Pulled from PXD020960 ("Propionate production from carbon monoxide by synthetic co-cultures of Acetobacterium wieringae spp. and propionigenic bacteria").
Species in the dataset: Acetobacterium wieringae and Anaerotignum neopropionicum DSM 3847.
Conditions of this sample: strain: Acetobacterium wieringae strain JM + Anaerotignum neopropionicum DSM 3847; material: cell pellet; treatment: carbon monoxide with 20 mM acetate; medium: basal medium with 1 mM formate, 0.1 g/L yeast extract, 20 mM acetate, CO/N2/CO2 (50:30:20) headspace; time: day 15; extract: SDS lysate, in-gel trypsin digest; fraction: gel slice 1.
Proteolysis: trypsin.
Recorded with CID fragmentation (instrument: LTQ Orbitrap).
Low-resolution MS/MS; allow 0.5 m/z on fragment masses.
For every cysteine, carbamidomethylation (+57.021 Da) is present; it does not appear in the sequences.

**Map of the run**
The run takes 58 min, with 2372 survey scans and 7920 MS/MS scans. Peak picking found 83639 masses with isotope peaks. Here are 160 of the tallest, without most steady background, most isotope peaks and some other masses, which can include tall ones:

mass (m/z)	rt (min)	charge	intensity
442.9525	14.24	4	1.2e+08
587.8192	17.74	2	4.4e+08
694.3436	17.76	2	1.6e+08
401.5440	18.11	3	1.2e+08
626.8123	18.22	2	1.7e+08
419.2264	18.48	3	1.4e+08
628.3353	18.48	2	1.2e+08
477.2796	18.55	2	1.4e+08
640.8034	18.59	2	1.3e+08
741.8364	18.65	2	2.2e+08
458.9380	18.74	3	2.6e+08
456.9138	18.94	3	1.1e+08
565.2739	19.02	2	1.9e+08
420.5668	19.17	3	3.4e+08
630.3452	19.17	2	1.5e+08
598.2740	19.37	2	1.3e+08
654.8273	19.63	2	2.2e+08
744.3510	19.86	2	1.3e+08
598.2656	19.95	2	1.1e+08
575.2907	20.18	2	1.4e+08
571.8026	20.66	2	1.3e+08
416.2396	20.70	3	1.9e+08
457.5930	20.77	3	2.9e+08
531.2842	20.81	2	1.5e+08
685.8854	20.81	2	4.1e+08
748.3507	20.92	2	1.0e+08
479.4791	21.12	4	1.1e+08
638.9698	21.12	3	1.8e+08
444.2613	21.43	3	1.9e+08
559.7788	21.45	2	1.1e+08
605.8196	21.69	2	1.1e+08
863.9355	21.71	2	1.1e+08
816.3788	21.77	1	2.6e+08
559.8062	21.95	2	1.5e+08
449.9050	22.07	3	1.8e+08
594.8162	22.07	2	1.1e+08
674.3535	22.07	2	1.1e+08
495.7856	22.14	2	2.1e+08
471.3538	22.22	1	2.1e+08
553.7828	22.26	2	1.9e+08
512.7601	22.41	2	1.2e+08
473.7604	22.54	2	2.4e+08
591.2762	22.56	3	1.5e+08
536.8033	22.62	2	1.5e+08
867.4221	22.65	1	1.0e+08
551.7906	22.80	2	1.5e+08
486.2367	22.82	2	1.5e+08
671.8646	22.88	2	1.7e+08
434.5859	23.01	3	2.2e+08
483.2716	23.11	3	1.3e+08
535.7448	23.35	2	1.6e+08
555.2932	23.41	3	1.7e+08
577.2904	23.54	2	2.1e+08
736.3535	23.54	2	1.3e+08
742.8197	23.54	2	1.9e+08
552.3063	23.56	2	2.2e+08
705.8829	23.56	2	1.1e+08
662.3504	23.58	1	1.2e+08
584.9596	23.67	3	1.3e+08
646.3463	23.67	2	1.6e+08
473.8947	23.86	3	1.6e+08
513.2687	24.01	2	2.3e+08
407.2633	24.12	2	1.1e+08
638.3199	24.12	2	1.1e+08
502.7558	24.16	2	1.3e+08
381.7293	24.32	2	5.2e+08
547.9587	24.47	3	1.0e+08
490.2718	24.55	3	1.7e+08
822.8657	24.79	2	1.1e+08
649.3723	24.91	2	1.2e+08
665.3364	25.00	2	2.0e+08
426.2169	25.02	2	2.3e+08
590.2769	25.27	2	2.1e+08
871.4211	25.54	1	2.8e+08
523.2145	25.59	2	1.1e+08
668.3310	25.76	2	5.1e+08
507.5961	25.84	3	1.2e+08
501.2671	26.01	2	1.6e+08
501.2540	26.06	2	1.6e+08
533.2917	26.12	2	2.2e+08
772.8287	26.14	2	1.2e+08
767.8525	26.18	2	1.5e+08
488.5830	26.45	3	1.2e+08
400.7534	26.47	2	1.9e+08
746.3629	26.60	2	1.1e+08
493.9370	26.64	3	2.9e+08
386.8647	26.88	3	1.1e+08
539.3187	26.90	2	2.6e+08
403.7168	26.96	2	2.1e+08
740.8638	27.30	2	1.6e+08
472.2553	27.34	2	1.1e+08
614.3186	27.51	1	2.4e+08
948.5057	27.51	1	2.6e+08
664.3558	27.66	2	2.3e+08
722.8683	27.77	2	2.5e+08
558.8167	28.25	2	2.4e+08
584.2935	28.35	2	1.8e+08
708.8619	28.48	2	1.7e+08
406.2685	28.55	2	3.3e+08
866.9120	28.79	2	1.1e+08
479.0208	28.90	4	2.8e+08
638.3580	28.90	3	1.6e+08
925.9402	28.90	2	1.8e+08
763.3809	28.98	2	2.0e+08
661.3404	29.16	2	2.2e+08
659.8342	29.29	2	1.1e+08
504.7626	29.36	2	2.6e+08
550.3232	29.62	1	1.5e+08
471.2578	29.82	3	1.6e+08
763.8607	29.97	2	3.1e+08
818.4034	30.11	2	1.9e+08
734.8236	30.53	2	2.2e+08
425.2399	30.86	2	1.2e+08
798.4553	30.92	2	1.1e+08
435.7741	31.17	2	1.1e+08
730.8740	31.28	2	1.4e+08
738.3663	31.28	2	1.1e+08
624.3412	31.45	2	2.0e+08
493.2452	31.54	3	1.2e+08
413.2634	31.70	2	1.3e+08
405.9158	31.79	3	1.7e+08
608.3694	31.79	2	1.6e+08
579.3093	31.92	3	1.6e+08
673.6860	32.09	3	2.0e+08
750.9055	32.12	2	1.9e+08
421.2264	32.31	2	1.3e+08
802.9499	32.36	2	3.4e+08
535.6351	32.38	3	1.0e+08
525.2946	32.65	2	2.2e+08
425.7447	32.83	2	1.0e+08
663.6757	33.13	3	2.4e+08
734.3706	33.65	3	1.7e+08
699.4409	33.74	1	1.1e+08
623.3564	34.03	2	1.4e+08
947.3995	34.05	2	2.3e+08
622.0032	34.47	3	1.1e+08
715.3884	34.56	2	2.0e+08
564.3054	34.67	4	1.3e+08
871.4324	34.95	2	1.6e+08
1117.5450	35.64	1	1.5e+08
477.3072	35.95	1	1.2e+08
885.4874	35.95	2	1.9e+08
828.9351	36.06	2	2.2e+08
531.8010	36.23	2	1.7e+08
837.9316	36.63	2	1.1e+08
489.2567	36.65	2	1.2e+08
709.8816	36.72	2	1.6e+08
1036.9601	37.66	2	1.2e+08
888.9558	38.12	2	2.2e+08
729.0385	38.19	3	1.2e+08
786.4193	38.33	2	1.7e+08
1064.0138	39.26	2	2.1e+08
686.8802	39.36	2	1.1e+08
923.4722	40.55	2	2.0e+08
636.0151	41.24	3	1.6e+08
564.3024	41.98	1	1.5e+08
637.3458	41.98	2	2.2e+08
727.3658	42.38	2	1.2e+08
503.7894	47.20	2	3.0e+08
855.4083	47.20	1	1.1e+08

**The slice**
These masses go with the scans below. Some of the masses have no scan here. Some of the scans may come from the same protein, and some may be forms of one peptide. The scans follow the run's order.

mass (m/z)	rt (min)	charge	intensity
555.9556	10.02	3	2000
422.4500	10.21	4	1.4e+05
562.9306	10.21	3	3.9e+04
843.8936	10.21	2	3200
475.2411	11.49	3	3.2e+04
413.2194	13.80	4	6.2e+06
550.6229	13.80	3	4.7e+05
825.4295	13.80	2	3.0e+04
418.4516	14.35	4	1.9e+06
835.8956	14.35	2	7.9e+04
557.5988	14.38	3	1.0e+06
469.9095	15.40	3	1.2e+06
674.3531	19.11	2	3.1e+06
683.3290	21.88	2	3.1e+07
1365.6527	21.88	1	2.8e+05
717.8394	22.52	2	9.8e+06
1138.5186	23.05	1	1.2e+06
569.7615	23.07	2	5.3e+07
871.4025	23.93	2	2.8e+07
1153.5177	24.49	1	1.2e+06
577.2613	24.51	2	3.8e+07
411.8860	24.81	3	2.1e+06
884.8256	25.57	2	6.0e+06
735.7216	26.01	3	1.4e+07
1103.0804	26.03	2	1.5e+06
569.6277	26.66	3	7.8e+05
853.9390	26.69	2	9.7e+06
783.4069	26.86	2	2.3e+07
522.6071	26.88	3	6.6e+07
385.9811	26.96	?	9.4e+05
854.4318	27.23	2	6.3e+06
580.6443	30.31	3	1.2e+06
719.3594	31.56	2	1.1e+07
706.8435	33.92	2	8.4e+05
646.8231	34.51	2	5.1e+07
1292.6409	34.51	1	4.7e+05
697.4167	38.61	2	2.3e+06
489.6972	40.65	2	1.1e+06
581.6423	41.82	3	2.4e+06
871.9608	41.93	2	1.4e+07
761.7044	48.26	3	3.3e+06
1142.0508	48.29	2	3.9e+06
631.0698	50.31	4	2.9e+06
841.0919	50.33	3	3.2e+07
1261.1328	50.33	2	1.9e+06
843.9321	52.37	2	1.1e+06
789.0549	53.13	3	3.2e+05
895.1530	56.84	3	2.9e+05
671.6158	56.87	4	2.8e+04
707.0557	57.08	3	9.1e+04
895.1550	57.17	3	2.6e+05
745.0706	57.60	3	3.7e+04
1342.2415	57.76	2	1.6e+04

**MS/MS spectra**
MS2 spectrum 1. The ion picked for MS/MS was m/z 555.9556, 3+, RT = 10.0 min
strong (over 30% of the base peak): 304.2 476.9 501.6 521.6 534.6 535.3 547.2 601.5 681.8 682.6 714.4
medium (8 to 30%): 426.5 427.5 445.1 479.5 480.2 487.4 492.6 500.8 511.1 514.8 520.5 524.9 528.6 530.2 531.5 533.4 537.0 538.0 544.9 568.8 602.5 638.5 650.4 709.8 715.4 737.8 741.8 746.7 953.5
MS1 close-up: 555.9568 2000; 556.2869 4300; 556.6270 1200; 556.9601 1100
First choice: NKRPAM(ox)THLAPEER, 0.99
Fragment assignments: 304.2 y2 | 530.2 y4 | 601.5 y5 | 426.5 y7++ | 533.4 b9++ | 568.8 b10++ | 681.8 b12++ | 746.7 b13++ | 476.9 y8++ or b8++ | 714.4 y6 or b6 | 602.5 y5 isotope

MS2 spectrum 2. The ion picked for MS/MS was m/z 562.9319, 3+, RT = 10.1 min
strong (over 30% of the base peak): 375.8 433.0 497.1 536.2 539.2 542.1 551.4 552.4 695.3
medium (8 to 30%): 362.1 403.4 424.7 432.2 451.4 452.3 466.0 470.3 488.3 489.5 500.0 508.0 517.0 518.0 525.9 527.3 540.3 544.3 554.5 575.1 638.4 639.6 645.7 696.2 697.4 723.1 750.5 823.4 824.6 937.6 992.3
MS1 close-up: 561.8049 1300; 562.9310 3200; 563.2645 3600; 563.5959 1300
First choice: KNHQEINQGVM(ox)CGR, 0.99
Fragment assignments: 539.2 y4 | 638.4 y5 | 695.3 y6 | 823.4 y7 | 525.9 y9++ | 723.1 y12++ | 750.5 b6 | 375.8 b6++ | 433.0 b7++ | 497.1 b8++ | 575.1 b10++ | 540.3 y4 isotope | 696.2 y6 isotope

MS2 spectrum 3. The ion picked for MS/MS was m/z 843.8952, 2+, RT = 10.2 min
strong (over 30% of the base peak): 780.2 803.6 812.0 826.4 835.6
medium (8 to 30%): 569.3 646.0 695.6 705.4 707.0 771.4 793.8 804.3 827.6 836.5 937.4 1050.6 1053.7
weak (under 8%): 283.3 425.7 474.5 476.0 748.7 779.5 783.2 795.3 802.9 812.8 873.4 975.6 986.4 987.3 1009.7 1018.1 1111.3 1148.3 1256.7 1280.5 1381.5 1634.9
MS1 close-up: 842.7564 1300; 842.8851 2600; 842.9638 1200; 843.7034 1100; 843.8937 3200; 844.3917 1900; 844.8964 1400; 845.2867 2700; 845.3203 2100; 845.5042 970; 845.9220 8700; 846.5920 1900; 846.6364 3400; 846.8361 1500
First choice: KNHQEINQGVM(ox)CGR, 0.90
Fragment assignments: 695.6 y6 | 937.4 y8 | 1050.6 y9 | 780.2 y13++ | 975.6 b8-NH3

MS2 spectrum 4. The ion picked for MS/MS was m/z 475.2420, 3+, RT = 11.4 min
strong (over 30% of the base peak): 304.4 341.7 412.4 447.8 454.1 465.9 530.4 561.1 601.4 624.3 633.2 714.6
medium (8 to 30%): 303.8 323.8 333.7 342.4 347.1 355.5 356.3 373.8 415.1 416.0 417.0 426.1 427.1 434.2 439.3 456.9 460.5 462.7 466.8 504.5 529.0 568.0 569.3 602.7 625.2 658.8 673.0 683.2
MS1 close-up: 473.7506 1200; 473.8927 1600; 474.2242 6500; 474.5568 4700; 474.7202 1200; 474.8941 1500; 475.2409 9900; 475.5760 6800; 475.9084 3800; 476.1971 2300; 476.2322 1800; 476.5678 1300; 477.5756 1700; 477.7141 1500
Relative to scan 1, this peptide measures about 242.14 Da lighter. The peaks in common include that scan's y2, y4 and y5. Moved by the same mass, divided by the ion's charge: that scan's b9++ to 412.4 (b7++ here), b10++ to 447.8 (b8++ here), b12++ to 561.1 (b10++ here).
First choice: RPAM(ox)THLAPEER, 0.99
Fragment assignments: 304.4 y2 | 530.4 y4 | 601.4 y5 | 714.6 y6 | 412.4 b7++ | 447.8 b8++ | 561.1 b10++

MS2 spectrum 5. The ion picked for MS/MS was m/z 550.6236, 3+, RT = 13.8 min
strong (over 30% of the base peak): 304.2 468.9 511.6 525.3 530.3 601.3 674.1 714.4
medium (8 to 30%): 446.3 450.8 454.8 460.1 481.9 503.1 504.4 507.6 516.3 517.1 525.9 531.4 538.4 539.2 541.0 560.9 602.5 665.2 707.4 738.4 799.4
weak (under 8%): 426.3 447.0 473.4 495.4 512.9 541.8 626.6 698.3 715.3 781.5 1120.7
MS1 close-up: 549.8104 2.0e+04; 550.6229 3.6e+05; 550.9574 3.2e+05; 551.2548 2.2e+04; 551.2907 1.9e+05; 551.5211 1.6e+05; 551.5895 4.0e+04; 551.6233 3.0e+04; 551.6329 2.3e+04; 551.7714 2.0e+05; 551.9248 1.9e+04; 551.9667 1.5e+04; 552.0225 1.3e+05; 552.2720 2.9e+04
Compared with scan 1, the neutral mass is about 16.00 Da lighter. Recurring here: that scan's y2, y4, y5 and y7++. Moved by the same mass, divided by the ion's charge: scan 1's b9++ to 525.3, b10++ to 560.9, b12++ to 674.1, b13++ to 738.4.
First choice: NKRPAMTHLAPEER, 0.99
Fragment assignments: 304.2 y2 | 530.3 y4 | 601.3 y5 | 714.4 y6 | 426.3 y7++ | 626.6 y11++ | 512.9 y13+++ | 698.3 b6 | 799.4 b7 | 468.9 b8++ | 525.3 b9++ | 1120.7 b10 | 560.9 b10++ | 674.1 b12++ | 738.4 b13++ | 781.5 b7-H2O | 516.3 b9-H2O++ | 531.4 y4 isotope | 602.5 y5 isotope | 715.3 y6 isotope

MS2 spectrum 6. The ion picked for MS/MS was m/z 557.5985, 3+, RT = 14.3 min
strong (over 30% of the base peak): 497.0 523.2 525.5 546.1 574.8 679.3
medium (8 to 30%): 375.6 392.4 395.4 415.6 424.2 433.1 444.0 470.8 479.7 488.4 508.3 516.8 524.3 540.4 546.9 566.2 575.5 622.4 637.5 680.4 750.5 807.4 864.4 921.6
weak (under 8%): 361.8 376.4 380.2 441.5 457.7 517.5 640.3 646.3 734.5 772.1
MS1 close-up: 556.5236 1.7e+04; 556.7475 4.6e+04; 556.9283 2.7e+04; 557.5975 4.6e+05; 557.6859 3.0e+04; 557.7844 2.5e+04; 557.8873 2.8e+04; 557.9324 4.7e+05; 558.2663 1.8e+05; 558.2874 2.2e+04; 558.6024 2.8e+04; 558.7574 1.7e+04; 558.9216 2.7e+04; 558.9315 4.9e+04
Against scan 2, this peptide measures about 16.00 Da lighter. Shared peaks include that scan's b6, b7++, b8++ and b10++. Moved by the same mass: scan 2's y4 to 523.2, y5 to 622.4, y6 to 679.3, y7 to 807.4.
First choice: KNHQEINQGVMCGR, 0.99
Fragment assignments: 392.4 y3 | 523.2 y4 | 622.4 y5 | 679.3 y6 | 807.4 y7 | 921.6 y8 | 646.3 y11++ | 772.1 y13++ | 380.2 b3 | 508.3 b4 | 750.5 b6 | 864.4 b7 | 433.1 b7++ | 497.0 b8++ | 525.5 b9++ | 574.8 b10++ | 640.3 b11++ | 637.5 b5 or y11-H2O++ | 524.3 y4 isotope | 680.4 y6 isotope

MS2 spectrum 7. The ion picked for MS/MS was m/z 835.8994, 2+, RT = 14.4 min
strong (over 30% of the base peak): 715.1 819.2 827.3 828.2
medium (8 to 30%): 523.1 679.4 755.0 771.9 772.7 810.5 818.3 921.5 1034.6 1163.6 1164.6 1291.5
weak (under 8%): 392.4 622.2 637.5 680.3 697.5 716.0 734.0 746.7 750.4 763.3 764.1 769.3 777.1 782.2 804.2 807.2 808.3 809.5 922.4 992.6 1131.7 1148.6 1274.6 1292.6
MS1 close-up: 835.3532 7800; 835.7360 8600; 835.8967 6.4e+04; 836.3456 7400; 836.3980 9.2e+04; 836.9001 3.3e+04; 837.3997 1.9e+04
The same neutral mass as scan 6, at another charge and at about the same time. The peaks in common include that scan's b6, y3, y4, y5, y6, y7, y8 and y13++.
First choice: KNHQEINQGVMCGR, 0.99
Fragment assignments: 392.4 y3 | 523.1 y4 | 622.2 y5 | 679.4 y6 | 807.2 y7 | 921.5 y8 | 1034.6 y9 | 1163.6 y10 | 1291.5 y11 | 715.1 y12++ | 771.9 y13++ | 750.4 b6 | 992.6 b8 | 1148.6 b10 | 1274.6 y11-NH3 | 1131.7 b10-NH3 | 827.3 precursor-H2O++ | 680.3 y6 isotope | 922.4 y8 isotope | 1164.6 y10 isotope | 1292.6 y11 isotope

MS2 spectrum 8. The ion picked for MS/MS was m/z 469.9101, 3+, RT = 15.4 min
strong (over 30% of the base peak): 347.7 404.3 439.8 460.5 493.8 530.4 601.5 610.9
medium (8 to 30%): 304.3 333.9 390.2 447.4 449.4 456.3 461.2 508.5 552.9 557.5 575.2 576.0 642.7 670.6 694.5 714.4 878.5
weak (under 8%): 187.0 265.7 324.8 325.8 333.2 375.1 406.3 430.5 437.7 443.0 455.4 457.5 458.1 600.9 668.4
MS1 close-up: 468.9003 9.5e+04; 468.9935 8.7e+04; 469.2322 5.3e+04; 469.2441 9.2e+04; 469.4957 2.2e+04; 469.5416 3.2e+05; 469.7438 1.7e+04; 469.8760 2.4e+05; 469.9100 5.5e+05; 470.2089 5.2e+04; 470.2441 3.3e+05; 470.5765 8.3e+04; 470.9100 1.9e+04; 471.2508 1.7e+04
Relative to scan 4, the neutral mass is about 16.00 Da lighter. Recurring here: that scan's y2, y4, y5 and y6. Shifted by that mass, divided by the ion's charge: scan 4's b7++ to 404.3, b8++ to 439.8, b10++ to 552.9.
First choice: RPAMTHLAPEER, 0.99
Fragment assignments: 304.3 y2 | 530.4 y4 | 265.7 y4++ | 601.5 y5 | 714.4 y6 | 456.3 b4 | 557.5 b5 | 694.5 b6 | 347.7 b6++ | 404.3 b7++ | 878.5 b8 | 439.8 b8++ | 552.9 b10++

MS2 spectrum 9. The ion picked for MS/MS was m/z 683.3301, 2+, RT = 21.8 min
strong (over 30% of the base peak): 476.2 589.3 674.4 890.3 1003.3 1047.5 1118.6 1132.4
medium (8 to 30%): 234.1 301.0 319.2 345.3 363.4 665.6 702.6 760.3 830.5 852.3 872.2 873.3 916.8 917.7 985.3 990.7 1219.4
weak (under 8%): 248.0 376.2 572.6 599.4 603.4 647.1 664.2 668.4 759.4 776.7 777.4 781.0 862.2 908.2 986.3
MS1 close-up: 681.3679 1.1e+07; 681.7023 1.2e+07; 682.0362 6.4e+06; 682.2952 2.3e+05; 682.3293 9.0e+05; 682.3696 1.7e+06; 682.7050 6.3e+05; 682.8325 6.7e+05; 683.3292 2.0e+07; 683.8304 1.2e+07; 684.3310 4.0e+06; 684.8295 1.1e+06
First choice: CSAGCQIIIESK, 0.99
Fragment assignments: 234.1 y2 | 363.4 y3 | 476.2 y4 | 589.3 y5 | 702.6 y6 | 830.5 y7 | 990.7 y8 | 1047.5 y9 | 1118.6 y10 | 603.4 y11++ | 248.0 b2 | 319.2 b3 | 376.2 b4 | 664.2 b6 | 777.4 b7 | 890.3 b8 | 1003.3 b9 | 1132.4 b10 | 1219.4 b11 | 345.3 y3-H2O | 301.0 b3-H2O | 647.1 b6-NH3 | 759.4 b7-H2O | 760.3 b7-NH3 | 872.2 b8-H2O | 873.3 b8-NH3 | 985.3 b9-H2O | 862.2 a8 | 674.4 precursor-H2O++

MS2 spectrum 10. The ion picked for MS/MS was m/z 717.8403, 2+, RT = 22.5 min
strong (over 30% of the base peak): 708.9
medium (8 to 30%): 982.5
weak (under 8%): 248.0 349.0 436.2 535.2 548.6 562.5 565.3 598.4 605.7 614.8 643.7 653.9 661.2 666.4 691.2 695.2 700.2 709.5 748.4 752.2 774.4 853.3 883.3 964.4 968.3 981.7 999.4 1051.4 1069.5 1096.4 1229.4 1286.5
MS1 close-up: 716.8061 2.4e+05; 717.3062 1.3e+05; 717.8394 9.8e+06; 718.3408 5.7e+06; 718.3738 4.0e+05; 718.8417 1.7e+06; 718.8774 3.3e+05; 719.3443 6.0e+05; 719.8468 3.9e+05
First choice: QPLKDTGCVSCGL, 0.99
Fragment assignments: 349.0 y3 | 436.2 y4 | 535.2 y5 | 695.2 y6 | 752.2 y7 | 853.3 y8 | 968.3 y9 | 1096.4 y10 | 999.4 b9 | 565.3 b5-NH3 | 666.4 b6-NH3 | 883.3 b8-NH3 | 982.5 b9-NH3 | 1069.5 b10-NH3 | 1229.4 b11-NH3 | 1286.5 b12-NH3 | 708.9 precursor-H2O++

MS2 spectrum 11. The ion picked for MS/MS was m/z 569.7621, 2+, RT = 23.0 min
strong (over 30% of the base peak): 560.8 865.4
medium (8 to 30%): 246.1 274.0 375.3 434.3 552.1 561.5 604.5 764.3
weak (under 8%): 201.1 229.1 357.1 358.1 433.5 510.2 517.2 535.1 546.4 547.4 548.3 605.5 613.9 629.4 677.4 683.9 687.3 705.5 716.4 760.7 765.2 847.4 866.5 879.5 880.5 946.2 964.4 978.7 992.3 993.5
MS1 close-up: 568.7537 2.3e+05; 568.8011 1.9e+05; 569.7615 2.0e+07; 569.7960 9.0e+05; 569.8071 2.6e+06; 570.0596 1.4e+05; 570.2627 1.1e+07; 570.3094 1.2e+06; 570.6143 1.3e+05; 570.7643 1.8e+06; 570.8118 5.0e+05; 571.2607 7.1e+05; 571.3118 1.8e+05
First choice: CITCGLCVR, 0.99
Fragment assignments: 434.3 y3 | 547.4 y4 | 604.5 y5 | 764.3 y6 | 865.4 y7 | 433.5 y7++ | 375.3 b3 | 535.1 b4 | 705.5 b6 | 964.4 b8 | 357.1 b3-H2O | 517.2 b4-H2O | 687.3 b6-H2O | 246.1 a2 | 274.0 b2 or y2 | 560.8 precursor-H2O++ | 548.3 y4 isotope | 605.5 y5 isotope | 765.2 y6 isotope | 866.5 y7 isotope

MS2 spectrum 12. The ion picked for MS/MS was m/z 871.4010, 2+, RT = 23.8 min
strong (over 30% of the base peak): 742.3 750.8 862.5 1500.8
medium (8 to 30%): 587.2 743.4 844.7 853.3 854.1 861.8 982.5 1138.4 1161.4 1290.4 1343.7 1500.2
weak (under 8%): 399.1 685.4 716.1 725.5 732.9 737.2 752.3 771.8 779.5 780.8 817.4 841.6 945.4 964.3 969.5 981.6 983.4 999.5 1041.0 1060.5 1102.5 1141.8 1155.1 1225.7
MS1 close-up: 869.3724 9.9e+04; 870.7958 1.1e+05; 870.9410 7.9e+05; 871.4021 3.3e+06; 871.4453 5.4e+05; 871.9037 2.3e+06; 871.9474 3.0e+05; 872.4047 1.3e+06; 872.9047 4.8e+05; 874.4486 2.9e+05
First choice: QIPLETDKTESTCGY, 0.99
Fragment assignments: 399.1 y3 | 587.2 y5 | 716.1 y6 | 817.4 y7 | 945.4 y8 | 1060.5 y9 | 1161.4 y10 | 1290.4 y11 | 1500.8 y13 | 750.8 y13++ | 1343.7 b12 | 779.5 b7-H2O | 1138.4 b10-NH3 | 1225.7 b11-NH3 | 862.5 precursor-H2O++

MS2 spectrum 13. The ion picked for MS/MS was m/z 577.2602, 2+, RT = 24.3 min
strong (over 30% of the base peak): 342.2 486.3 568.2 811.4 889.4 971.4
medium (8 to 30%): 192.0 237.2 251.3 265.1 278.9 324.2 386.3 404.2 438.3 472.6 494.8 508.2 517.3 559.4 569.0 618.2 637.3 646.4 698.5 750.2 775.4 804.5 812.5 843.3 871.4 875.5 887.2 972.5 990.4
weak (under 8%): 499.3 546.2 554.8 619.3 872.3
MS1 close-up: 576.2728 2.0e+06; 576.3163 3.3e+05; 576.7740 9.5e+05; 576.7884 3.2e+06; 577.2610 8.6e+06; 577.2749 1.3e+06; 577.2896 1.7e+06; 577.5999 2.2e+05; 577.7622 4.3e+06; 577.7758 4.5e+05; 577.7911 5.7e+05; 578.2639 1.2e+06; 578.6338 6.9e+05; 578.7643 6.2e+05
First choice: YTNEEIHTF, 0.99
Fragment assignments: 404.2 y3 | 517.3 y4 | 646.4 y5 | 775.4 y6 | 889.4 y7 | 990.4 y8 | 265.1 b2 | 508.2 b4 | 637.3 b5 | 750.2 b6 | 494.8 b8++ | 386.3 y3-H2O | 499.3 y4-H2O | 871.4 y7-H2O | 971.4 b8-NH3 | 237.2 a2 | 568.2 precursor-H2O++ | 972.5 b8-NH3 isotope

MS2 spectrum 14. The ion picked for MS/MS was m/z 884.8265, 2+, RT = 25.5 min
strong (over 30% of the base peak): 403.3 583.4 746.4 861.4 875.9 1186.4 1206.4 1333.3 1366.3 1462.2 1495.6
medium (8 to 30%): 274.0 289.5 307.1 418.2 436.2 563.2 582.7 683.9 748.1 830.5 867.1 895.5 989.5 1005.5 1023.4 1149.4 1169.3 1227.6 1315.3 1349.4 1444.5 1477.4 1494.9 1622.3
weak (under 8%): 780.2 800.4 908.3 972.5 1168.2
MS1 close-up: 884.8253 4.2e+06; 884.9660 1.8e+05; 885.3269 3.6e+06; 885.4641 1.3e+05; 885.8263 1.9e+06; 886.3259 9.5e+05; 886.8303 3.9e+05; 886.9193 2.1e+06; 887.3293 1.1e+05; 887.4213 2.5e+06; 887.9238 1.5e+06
First choice: CLECGCQDYFECK, 0.99
Fragment assignments: 307.1 y2 | 436.2 y3 | 583.4 y4 | 746.4 y5 | 861.4 y6 | 989.5 y7 | 1149.4 y8 | 1206.4 y9 | 1366.3 y10 | 683.9 y10++ | 1495.6 y11 | 748.1 y11++ | 274.0 b2 | 403.3 b3 | 563.2 b4 | 780.2 b6 | 908.3 b7 | 1023.4 b8 | 1186.4 b9 | 1333.3 b10 | 1462.2 b11 | 1622.3 b12 | 418.2 y3-H2O | 972.5 y7-NH3 | 1349.4 y10-NH3 | 1477.4 y11-H2O | 1005.5 b8-H2O | 1168.2 b9-H2O | 1169.3 b9-NH3 | 1315.3 b10-H2O | 1444.5 b11-H2O | 875.9 precursor-H2O++

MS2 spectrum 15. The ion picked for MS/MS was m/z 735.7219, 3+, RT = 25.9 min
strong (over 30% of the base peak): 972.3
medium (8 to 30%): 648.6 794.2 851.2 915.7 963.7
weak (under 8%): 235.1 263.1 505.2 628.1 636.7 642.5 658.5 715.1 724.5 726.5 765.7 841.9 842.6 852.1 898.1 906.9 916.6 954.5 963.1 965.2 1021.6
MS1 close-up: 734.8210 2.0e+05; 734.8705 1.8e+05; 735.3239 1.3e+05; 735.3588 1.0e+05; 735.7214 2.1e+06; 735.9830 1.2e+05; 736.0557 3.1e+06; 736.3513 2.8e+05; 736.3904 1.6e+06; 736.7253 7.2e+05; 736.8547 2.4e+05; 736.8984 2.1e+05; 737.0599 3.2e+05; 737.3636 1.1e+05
First choice: YVLENGTINTNLNNKEQLK, 0.90
Fragment assignments: 765.7 y13++ | 794.2 y14++ | 851.2 y15++ | 915.7 y16++ | 972.3 y17++ | 648.6 y17+++ | 263.1 b2 | 505.2 b4 | 963.1 y17-H2O++ | 235.1 a2

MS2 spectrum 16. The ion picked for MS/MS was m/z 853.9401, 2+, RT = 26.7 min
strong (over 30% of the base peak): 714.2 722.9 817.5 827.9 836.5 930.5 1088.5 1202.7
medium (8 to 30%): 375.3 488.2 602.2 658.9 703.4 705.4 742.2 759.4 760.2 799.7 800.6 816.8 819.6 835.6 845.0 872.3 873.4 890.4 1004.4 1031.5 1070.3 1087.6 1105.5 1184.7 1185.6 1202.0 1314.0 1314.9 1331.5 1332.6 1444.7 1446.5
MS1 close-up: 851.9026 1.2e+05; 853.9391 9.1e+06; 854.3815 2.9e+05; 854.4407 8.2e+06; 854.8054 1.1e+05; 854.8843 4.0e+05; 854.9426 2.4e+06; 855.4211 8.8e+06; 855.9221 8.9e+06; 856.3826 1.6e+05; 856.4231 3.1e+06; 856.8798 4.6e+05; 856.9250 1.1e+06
First choice: YVLENGTINTNLNNK, 0.99
Fragment assignments: 375.3 y3 | 488.2 y4 | 703.4 y6 | 817.5 y7 | 930.5 y8 | 1031.5 y9 | 1088.5 y10 | 1202.7 y11 | 1331.5 y12 | 1444.7 y13 | 722.9 y13++ | 890.4 b8 | 1004.4 b9 | 1105.5 b10 | 1446.5 b13 | 759.4 b7-H2O | 872.3 b8-H2O | 1087.6 b10-H2O | 602.2 y5 or b5-NH3 | 845.0 precursor-H2O++

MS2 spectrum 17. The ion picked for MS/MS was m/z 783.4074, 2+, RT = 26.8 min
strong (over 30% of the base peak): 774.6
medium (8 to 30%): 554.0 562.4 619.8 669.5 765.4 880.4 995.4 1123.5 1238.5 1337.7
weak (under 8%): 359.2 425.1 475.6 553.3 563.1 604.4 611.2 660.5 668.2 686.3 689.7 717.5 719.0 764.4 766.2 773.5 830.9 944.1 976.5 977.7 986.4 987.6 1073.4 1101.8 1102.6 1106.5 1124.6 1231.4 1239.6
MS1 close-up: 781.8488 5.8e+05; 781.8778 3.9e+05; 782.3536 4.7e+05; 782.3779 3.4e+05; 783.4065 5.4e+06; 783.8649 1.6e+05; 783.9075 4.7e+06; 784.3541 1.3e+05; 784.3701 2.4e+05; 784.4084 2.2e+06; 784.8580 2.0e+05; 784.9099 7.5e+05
First choice: EVVDQDYLESIKK, 0.99
Fragment assignments: 604.4 y5 | 717.5 y6 | 880.4 y7 | 995.4 y8 | 1123.5 y9 | 562.4 y9++ | 1238.5 y10 | 619.8 y10++ | 1337.7 y11 | 669.5 y11++ | 719.0 y12++ | 686.3 b6 | 1106.5 y9-NH3 | 425.1 b4-H2O | 553.3 b5-H2O | 668.2 b6-H2O | 1073.4 b9-H2O | 774.6 precursor-H2O++ | 1124.6 y9 isotope | 1239.6 y10 isotope

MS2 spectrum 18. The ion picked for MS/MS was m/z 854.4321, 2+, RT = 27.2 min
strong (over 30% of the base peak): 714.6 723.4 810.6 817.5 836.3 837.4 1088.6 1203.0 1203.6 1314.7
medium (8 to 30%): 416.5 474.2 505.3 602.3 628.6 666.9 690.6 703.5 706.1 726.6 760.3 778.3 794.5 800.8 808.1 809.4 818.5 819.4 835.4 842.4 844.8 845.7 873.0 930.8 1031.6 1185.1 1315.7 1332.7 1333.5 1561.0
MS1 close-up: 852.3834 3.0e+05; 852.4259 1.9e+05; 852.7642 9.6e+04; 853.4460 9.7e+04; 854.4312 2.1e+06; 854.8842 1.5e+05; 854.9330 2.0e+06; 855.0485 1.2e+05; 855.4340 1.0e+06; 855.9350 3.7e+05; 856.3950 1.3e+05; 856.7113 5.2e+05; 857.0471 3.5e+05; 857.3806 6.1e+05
Compared with scan 16, this peptide measures about 0.98 Da heavier. Shared peaks include that scan's y6, y7, y9 and y10.
First choice: YVLEN(deam)GTINTNLNNK, 0.99
Fragment assignments: 703.5 y6 | 817.5 y7 | 1031.6 y9 | 1088.6 y10 | 1203.6 y11 | 1332.7 y12 | 666.9 y12++ | 723.4 y13++ | 505.3 b4 | 778.3 b7 | 714.6 y13-H2O++ | 760.3 b7-H2O | 818.5 y7 isotope | 1333.5 y12 isotope

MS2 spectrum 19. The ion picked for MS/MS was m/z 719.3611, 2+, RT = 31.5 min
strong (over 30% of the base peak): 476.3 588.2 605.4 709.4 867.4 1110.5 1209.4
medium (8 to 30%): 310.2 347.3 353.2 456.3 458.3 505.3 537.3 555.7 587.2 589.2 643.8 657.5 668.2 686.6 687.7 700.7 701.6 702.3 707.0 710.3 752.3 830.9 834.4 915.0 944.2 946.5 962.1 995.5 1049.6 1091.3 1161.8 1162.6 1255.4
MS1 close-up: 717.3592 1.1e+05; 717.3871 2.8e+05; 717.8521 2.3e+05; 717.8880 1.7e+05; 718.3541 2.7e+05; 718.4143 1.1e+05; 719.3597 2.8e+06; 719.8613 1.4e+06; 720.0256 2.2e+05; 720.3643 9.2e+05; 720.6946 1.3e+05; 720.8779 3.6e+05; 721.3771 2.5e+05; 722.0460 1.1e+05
Against scan 17, the neutral mass is about 128.09 Da lighter. Moved by the same mass: that scan's y5 to 476.3 (y4 here), y7 to 752.3 (y6 here), y8 to 867.4 (y7 here), y9 to 995.5 (y8 here), y10 to 1110.5 (y9 here).
First choice: EVVDQDYLESIK, 0.99
Fragment assignments: 347.3 y3 | 476.3 y4 | 752.3 y6 | 867.4 y7 | 995.5 y8 | 1110.5 y9 | 555.7 y9++ | 1209.4 y10 | 605.4 y10++ | 1091.3 b9 | 310.2 b3-H2O | 668.2 b6-H2O

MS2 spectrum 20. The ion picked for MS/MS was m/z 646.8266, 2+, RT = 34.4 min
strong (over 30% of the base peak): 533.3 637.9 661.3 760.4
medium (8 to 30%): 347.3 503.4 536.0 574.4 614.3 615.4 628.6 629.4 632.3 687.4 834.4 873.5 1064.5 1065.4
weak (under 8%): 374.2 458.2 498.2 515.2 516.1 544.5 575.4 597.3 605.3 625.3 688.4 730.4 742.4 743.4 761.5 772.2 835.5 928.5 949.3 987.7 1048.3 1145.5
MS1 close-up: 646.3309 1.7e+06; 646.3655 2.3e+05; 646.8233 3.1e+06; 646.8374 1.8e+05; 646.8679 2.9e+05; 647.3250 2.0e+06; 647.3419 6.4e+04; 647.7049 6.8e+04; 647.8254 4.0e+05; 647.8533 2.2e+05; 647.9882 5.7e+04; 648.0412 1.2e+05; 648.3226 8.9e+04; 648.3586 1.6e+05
First choice: FGTNLVQWGDR, 0.99
Fragment assignments: 347.3 y3 | 661.3 y5 | 760.4 y6 | 873.5 y7 | 987.7 y8 | 1145.5 y10 | 632.3 b6 | 536.0 y9-H2O++ | 614.3 b6-H2O | 615.4 b6-NH3 | 928.5 b8-H2O | 533.3 y4 or b5 | 637.9 precursor-H2O++ | 761.5 y6 isotope

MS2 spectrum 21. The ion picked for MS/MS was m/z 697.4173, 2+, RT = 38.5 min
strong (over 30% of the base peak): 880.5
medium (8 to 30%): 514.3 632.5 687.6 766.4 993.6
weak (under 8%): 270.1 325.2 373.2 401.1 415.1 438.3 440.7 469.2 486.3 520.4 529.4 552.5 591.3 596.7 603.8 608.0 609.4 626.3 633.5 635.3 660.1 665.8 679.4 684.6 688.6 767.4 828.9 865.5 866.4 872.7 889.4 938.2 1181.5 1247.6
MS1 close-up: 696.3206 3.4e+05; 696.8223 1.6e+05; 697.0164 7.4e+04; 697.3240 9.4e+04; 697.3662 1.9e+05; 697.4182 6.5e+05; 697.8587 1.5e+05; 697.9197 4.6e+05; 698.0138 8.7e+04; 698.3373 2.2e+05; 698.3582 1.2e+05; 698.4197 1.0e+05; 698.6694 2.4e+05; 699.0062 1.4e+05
First choice: VLGMLPVNNPIVK, 0.99
Fragment assignments: 880.5 y8 | 440.7 y8++ | 993.6 y9 | 591.3 y11++ | 270.1 b3 | 401.1 b4 | 514.3 b5 | 1247.6 b12 | 438.3 y4-H2O | 766.4 y7-NH3 | 373.2 a4 | 486.3 a5 | 767.4 y7-NH3 isotope

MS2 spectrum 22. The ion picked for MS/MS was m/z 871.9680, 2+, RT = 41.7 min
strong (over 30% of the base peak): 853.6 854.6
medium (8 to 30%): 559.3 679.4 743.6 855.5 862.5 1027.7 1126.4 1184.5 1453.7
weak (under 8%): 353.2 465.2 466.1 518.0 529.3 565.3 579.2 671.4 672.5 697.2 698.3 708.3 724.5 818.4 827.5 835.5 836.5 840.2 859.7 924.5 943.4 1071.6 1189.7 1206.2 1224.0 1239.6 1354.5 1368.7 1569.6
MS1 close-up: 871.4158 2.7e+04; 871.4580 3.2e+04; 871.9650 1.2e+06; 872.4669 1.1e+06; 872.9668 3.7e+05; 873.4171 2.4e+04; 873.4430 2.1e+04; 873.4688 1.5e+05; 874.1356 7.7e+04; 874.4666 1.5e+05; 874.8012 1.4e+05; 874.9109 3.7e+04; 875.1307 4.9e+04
First choice: VCDEIVGVQALGLVDR, 0.90
Fragment assignments: 559.3 y5 | 672.5 y6 | 743.6 y7 | 1027.7 y10 | 1126.4 y11 | 1239.6 y12 | 1368.7 y13 | 1071.6 b10 | 1184.5 b11 | 1354.5 b13 | 1453.7 b14 | 854.6 y8-NH3 or b8-H2O | 862.5 precursor-H2O++

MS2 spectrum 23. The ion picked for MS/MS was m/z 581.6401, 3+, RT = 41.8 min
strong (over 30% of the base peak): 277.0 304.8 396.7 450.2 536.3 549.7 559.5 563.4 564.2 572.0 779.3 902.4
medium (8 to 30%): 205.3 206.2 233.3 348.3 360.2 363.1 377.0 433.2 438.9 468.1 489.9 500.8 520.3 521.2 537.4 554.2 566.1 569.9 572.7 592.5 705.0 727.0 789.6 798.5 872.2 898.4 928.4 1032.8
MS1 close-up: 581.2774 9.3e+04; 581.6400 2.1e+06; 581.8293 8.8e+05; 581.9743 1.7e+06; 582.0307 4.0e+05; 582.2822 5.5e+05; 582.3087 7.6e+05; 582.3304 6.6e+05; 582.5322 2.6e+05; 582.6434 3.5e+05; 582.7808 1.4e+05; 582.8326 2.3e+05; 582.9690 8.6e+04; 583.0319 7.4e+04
First choice: VCDEIVGVQALGLVDR, 0.60 or none of these, 0.40
Fragment assignments: 559.5 y5 | 872.2 b8 | 500.8 b9++ | 536.3 b10++

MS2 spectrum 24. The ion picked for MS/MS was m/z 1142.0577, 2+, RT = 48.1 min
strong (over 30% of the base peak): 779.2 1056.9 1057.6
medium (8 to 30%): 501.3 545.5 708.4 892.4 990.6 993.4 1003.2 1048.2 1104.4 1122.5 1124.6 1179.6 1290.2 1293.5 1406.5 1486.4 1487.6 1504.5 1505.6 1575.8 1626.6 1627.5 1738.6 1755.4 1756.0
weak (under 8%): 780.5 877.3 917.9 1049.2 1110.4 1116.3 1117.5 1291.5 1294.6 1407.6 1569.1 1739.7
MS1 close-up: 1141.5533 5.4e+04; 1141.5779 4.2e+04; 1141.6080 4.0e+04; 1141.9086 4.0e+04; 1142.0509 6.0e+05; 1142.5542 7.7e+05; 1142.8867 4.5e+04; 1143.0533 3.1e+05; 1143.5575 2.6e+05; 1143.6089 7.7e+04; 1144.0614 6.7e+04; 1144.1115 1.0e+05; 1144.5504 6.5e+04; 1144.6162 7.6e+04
First choice: AVPFIEGYLNGETIAYHEPY, 0.99
Fragment assignments: 545.5 y4 | 708.4 y5 | 779.2 y6 | 892.4 y7 | 993.4 y8 | 1122.5 y9 | 1179.6 y10 | 1293.5 y11 | 1406.5 y12 | 1626.6 y14 | 1756.0 y15 | 1056.9 y18++ | 877.3 b8 | 990.6 b9 | 1575.8 b15 | 1003.2 b18++ | 1048.2 y18-H2O++ | 1104.4 b10 or y9-H2O | 1738.6 b16 or y15-NH3 | 1294.6 y11 isotope | 1407.6 y12 isotope | 1627.5 y14 isotope

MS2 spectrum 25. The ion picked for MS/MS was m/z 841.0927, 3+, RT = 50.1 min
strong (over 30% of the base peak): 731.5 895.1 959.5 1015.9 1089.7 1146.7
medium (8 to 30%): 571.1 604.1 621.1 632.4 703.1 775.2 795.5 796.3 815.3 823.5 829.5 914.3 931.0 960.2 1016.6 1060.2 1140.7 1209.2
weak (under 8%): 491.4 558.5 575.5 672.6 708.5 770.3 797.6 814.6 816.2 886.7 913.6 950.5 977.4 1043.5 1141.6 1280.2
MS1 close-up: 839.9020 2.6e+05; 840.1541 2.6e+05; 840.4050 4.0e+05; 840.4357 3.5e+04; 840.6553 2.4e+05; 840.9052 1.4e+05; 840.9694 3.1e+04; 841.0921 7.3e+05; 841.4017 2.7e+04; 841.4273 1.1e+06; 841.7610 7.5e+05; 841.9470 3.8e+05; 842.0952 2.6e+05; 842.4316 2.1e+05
First choice: NDNFLEVVEGYTPLQAVEEAKR, 0.99
Fragment assignments: 632.4 y5 | 1140.7 y10 | 571.1 y10++ | 703.1 y12++ | 895.1 y16++ | 959.5 y17++ | 1015.9 y18++ | 1089.7 y19++ | 1146.7 y20++ | 491.4 b4 | 604.1 b5 | 950.5 y17-H2O++ | 814.6 b7-H2O | 815.3 b7-NH3 | 731.5 y6 or y13++ | 796.3 y14++ or b14++ | 816.2 b7-NH3 isotope | 1141.6 y10 isotope

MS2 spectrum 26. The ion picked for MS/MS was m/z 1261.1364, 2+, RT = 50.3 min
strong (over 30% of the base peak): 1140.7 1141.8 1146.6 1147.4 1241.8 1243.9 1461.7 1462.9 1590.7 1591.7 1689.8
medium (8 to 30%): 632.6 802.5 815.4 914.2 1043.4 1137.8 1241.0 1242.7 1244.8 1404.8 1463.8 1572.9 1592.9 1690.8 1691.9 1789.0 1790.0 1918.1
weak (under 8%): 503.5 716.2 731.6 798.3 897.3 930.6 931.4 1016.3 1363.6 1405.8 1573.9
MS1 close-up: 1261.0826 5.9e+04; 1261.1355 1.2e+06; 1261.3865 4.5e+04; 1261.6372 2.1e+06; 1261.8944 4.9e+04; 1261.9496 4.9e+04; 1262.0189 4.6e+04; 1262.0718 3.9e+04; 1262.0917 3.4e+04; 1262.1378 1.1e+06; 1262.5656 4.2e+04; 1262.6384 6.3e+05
Same neutral mass as scan 25, in a different charge state and at about the same time. Shared peaks include that scan's y5, y10, y18++ and y20++.
First choice: NDNFLEVVEGYTPLQAVEEAKR, 0.99
Fragment assignments: 503.5 y4 | 632.6 y5 | 802.5 y7 | 930.6 y8 | 1140.7 y10 | 1241.8 y11 | 1404.8 y12 | 1461.7 y13 | 1590.7 y14 | 1689.8 y15 | 1789.0 y16 | 1918.1 y17 | 1016.3 y18++ | 1146.6 y20++ | 1572.9 y14-H2O | 1137.8 y20-H2O++ | 716.2 b6-NH3 | 815.4 b7-NH3 | 1363.6 b12-H2O | 1043.4 b9-NH3 or y9 | 1141.8 y10 isotope | 1242.7 y11 isotope | 1405.8 y12 isotope | 1462.9 y13 isotope | 1690.8 y15 isotope | 1790.0 y16 isotope

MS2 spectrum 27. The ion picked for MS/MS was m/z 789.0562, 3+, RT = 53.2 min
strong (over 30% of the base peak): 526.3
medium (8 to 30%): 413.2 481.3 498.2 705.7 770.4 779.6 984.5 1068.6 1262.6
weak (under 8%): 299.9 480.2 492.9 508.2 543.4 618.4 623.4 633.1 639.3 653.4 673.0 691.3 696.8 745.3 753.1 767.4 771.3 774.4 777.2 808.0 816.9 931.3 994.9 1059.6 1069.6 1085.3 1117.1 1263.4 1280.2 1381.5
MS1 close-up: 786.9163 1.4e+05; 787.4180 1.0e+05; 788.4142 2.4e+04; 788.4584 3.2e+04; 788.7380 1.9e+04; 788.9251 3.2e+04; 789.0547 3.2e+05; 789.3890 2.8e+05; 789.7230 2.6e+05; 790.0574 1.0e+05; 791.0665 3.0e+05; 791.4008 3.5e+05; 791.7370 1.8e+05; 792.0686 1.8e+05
Against scan 25, the neutral mass is about 156.11 Da lighter. Shifted by that mass, divided by the ion's charge: that scan's y10 to 984.5 (y9 here), y10++ to 492.9 (y9++ here), y16++ to 816.9 (y15++ here), y20++ to 1068.6 (y19++ here).
First choice: NDNFLEVVEGYTPLQAVEEAK, 0.90
Fragment assignments: 774.4 y7 | 984.5 y9 | 492.9 y9++ | 1085.3 y10 | 543.4 y10++ | 653.4 y12++ | 767.4 y14++ | 816.9 y15++ | 1068.6 y19++ | 931.3 b8 | 1381.5 b12 | 691.3 b12++ | 808.0 y15-H2O++ | 1059.6 y19-H2O++ | 1262.6 b11-H2O

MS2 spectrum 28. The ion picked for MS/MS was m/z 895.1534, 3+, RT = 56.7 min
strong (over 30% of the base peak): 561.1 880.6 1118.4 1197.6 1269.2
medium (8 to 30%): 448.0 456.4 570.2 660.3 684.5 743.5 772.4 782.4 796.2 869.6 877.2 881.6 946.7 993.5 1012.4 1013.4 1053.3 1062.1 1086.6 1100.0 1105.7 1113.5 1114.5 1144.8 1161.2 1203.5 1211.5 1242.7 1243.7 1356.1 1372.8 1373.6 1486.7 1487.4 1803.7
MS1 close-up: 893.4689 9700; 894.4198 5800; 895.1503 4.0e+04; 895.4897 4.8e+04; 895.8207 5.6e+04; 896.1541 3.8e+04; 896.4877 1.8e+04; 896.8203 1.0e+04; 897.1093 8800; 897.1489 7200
Compared with scan 21, this peptide measures about 1289.62 Da heavier. The peaks in common include scan 21's y8 and y9. Moved by the same mass: scan 21's b5 to 1803.7 (b17 here).
First choice: DM(ox)NAIVTADTILVLGM(ox)LPVNNPIVK, 0.99
Fragment assignments: 456.4 y4 | 570.2 y5 | 684.5 y6 | 880.6 y8 | 993.5 y9 | 1197.6 y11 | 1012.4 y19++ | 1062.1 y20++ | 1118.4 y21++ | 1211.5 y23++ | 448.0 b4 | 561.1 b5 | 660.3 b6 | 1373.6 b13 | 1486.7 b14 | 772.4 b15++ | 1803.7 b17 | 1114.5 b21++ | 1269.2 b24++ | 1105.7 b21-H2O++ | 881.6 y8 isotope

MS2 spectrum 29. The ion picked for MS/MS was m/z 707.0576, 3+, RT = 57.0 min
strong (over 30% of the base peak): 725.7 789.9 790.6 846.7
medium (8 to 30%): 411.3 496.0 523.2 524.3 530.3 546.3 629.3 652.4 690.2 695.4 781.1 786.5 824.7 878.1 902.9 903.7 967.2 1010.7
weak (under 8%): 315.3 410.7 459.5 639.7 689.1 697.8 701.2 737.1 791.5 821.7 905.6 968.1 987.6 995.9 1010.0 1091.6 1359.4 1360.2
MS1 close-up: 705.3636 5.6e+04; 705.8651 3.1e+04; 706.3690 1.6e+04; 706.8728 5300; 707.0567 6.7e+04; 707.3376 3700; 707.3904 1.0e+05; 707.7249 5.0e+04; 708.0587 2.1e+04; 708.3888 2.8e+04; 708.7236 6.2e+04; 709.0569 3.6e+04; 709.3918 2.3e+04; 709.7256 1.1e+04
First choice: QGELIEATWYDALVAIAKK, 0.99
Fragment assignments: 459.5 y4 | 530.3 y5 | 629.3 y6 | 1091.6 y10 | 546.3 y10++ | 690.2 y12++ | 725.7 y13++ | 789.9 y14++ | 846.7 y15++ | 902.9 y16++ | 995.9 y18++ | 781.1 y14-H2O++ | 523.2 b5-H2O | 524.3 b5-NH3 | 652.4 b6-H2O | 786.5 b14-H2O++ | 701.2 precursor-H2O+++

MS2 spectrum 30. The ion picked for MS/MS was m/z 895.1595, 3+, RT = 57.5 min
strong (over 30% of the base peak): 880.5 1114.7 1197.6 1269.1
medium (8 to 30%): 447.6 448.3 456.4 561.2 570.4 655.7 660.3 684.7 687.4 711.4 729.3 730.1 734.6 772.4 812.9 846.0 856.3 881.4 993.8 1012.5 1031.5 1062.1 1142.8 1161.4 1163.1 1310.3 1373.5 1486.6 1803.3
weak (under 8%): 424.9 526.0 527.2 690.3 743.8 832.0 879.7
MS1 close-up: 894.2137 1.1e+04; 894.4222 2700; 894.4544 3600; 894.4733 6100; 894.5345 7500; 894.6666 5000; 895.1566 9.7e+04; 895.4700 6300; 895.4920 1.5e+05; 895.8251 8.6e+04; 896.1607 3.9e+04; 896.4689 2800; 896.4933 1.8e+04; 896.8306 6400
The same precursor as scan 28. Shared peaks include that scan's b24++, y4, y5, y8, y9, y11, y19++ and y20++.
First choice: DM(ox)NAIVTADTILVLGM(ox)LPVNNPIVK, 0.90
Fragment assignments: 456.4 y4 | 570.4 y5 | 880.5 y8 | 993.8 y9 | 1197.6 y11 | 655.7 y12++ | 1012.5 y19++ | 1062.1 y20++ | 448.3 b4 | 561.2 b5 | 660.3 b6 | 1161.4 b11 | 1373.5 b13 | 687.4 b13++ | 1486.6 b14 | 743.8 b14++ | 772.4 b15++ | 846.0 b16++ | 1114.7 b21++ | 1163.1 b22++ | 1269.1 b24++ | 1031.5 b10-NH3 | 881.4 y8 isotope

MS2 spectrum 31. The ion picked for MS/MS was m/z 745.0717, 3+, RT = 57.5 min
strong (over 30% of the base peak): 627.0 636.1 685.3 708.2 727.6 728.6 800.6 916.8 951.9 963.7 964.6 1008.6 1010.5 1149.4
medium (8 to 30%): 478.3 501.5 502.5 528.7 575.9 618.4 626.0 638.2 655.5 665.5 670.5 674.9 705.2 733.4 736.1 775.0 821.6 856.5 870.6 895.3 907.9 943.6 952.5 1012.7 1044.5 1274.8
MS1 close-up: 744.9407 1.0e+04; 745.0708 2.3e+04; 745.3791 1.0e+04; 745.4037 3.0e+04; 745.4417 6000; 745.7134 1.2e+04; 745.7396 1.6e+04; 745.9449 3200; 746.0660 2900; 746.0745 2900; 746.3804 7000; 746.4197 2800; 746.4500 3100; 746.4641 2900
First choice: NKQGELIEATWYDALVAIAK, 0.99
Fragment assignments: 501.5 y5 | 685.3 y7 | 800.6 y8 | 963.7 y9 | 626.0 y11++ | 670.5 b6 | 636.1 b11++ | 775.0 b13++ | 916.8 b16++ | 951.9 b17++ | 1008.6 b18++ | 1044.5 b19++ | 627.0 b11-H2O++ | 964.6 y9 isotope

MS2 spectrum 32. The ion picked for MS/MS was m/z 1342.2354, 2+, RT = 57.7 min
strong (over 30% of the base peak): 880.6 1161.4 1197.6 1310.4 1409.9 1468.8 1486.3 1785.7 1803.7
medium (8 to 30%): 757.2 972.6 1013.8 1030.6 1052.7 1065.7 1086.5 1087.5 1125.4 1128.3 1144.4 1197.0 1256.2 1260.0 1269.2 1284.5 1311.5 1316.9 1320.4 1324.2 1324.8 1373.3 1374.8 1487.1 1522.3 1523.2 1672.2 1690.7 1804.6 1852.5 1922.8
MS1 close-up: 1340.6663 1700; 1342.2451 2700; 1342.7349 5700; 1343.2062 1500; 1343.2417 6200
The same neutral mass as scan 30, at another charge and at about the same time. Shared peaks include scan 30's b11, b13, y8 and y11.
First choice: DM(ox)NAIVTADTILVLGM(ox)LPVNNPIVK, 0.90
Fragment assignments: 880.6 y8 | 1197.6 y11 | 1310.4 y12 | 1409.9 y13 | 1922.8 y18 | 1284.5 y24++ | 1161.4 b11 | 1373.3 b13 | 1690.7 b16 | 1803.7 b17 | 1144.4 b11-NH3 | 1468.8 b14-H2O | 1785.7 b17-H2O | 1311.5 y12 isotope | 1804.6 b17 isotope

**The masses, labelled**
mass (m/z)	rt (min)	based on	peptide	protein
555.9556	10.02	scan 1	NKRPAM(ox)THLAPEER	Molybdopterin-dependent oxidoreductase (A0A5D0WW32)
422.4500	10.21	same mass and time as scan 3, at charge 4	KNHQEINQGVM(ox)CGR	Molybdopterin-dependent oxidoreductase (A0A5D0WW32)
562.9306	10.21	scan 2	KNHQEINQGVM(ox)CGR	Molybdopterin-dependent oxidoreductase (A0A5D0WW32)
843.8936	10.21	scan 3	KNHQEINQGVM(ox)CGR	Molybdopterin-dependent oxidoreductase (A0A5D0WW32)
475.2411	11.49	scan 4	RPAM(ox)THLAPEER	Molybdopterin-dependent oxidoreductase (A0A5D0WW32)
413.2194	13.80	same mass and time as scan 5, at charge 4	NKRPAMTHLAPEER	Molybdopterin-dependent oxidoreductase (A0A5D0WW32)
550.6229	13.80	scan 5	NKRPAMTHLAPEER	Molybdopterin-dependent oxidoreductase (A0A5D0WW32)
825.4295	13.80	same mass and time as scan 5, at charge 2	NKRPAMTHLAPEER	Molybdopterin-dependent oxidoreductase (A0A5D0WW32)
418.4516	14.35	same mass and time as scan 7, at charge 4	KNHQEINQGVMCGR	Molybdopterin-dependent oxidoreductase (A0A5D0WW32)
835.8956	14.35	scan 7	KNHQEINQGVMCGR	Molybdopterin-dependent oxidoreductase (A0A5D0WW32)
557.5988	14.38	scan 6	KNHQEINQGVMCGR	Molybdopterin-dependent oxidoreductase (A0A5D0WW32)
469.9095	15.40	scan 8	RPAMTHLAPEER	Molybdopterin-dependent oxidoreductase (A0A5D0WW32)
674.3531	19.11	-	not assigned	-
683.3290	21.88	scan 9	CSAGCQIIIESK	Molybdopterin-dependent oxidoreductase (A0A5D0WW32)
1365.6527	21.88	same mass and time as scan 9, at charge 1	CSAGCQIIIESK	Molybdopterin-dependent oxidoreductase (A0A5D0WW32)
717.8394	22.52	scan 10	QPLKDTGCVSCGL	Molybdopterin-dependent oxidoreductase (A0A5D0WW32)
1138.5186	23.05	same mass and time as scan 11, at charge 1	CITCGLCVR	Molybdopterin-dependent oxidoreductase (A0A5D0WW32)
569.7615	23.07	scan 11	CITCGLCVR	Molybdopterin-dependent oxidoreductase (A0A5D0WW32)
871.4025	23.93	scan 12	QIPLETDKTESTCGY	Molybdopterin-dependent oxidoreductase (A0A5D0WW32)
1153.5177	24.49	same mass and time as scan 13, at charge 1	YTNEEIHTF	Molybdopterin-dependent oxidoreductase (A0A5D0WW32)
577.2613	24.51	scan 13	YTNEEIHTF	Molybdopterin-dependent oxidoreductase (A0A5D0WW32)
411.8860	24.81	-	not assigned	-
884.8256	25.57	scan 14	CLECGCQDYFECK	Molybdopterin-dependent oxidoreductase (A0A5D0WW32)
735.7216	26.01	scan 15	YVLENGTINTNLNNKEQLK	Molybdopterin-dependent oxidoreductase (A0A5D0WW32)
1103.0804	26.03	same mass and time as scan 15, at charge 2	YVLENGTINTNLNNKEQLK	Molybdopterin-dependent oxidoreductase (A0A5D0WW32)
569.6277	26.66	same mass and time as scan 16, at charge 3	YVLENGTINTNLNNK	Molybdopterin-dependent oxidoreductase (A0A5D0WW32)
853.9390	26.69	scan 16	YVLENGTINTNLNNK	Molybdopterin-dependent oxidoreductase (A0A5D0WW32)
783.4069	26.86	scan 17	EVVDQDYLESIKK	Molybdopterin-dependent oxidoreductase (A0A5D0WW32)
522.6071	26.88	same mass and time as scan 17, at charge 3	EVVDQDYLESIKK	Molybdopterin-dependent oxidoreductase (A0A5D0WW32)
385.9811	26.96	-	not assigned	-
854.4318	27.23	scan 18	YVLEN(deam)GTINTNLNNK	Molybdopterin-dependent oxidoreductase (A0A5D0WW32)
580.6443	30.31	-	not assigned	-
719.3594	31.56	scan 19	EVVDQDYLESIK	Molybdopterin-dependent oxidoreductase (A0A5D0WW32)
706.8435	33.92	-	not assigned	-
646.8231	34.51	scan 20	FGTNLVQWGDR	Molybdopterin-dependent oxidoreductase (A0A5D0WW32)
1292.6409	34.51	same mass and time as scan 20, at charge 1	FGTNLVQWGDR	Molybdopterin-dependent oxidoreductase (A0A5D0WW32)
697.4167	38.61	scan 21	VLGMLPVNNPIVK	Molybdopterin-dependent oxidoreductase (A0A5D0WW32)
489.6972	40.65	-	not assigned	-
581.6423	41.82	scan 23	VCDEIVGVQALGLVDR (uncertain)	Molybdopterin-dependent oxidoreductase (A0A5D0WW32), if the peptide is right
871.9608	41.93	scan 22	VCDEIVGVQALGLVDR	Molybdopterin-dependent oxidoreductase (A0A5D0WW32)
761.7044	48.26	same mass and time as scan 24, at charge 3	AVPFIEGYLNGETIAYHEPY	Molybdopterin-dependent oxidoreductase (A0A5D0WW32)
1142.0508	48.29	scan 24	AVPFIEGYLNGETIAYHEPY	Molybdopterin-dependent oxidoreductase (A0A5D0WW32)
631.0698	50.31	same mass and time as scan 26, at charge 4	NDNFLEVVEGYTPLQAVEEAKR	Molybdopterin-dependent oxidoreductase (A0A5D0WW32)
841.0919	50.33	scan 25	NDNFLEVVEGYTPLQAVEEAKR	Molybdopterin-dependent oxidoreductase (A0A5D0WW32)
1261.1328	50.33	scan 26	NDNFLEVVEGYTPLQAVEEAKR	Molybdopterin-dependent oxidoreductase (A0A5D0WW32)
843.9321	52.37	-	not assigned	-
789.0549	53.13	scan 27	NDNFLEVVEGYTPLQAVEEAK	Molybdopterin-dependent oxidoreductase (A0A5D0WW32)
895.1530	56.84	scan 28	DM(ox)NAIVTADTILVLGM(ox)LPVNNPIVK	Molybdopterin-dependent oxidoreductase (A0A5D0WW32)
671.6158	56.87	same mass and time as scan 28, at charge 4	DM(ox)NAIVTADTILVLGM(ox)LPVNNPIVK	Molybdopterin-dependent oxidoreductase (A0A5D0WW32)
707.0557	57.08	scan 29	QGELIEATWYDALVAIAKK	Molybdopterin-dependent oxidoreductase (A0A5D0WW32)
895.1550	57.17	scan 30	DM(ox)NAIVTADTILVLGM(ox)LPVNNPIVK	Molybdopterin-dependent oxidoreductase (A0A5D0WW32)
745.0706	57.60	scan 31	NKQGELIEATWYDALVAIAK	Molybdopterin-dependent oxidoreductase (A0A5D0WW32)
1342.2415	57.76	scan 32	DM(ox)NAIVTADTILVLGM(ox)LPVNNPIVK	Molybdopterin-dependent oxidoreductase (A0A5D0WW32)

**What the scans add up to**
- Scans 1, 2, 3, 4, 5, 6, 7, 8, 9, 10, 11, 12, 13, 14, 15, 16, 17, 18, 19, 20, 21, 22, 24, 25, 26, 27, 28, 29, 30, 31 and 32: 22 peptides of Molybdopterin-dependent oxidoreductase (FXB42_01835, A0A5D0WW32, Acetobacterium wieringae). These scans cover residues 495-514, 519-580, 618-642, 654-666, 685-711, 722-735, 738-748, 756-776, 797-805, 838-862 and 908-926 of its 1171 residues. Scan 23 may belong here too.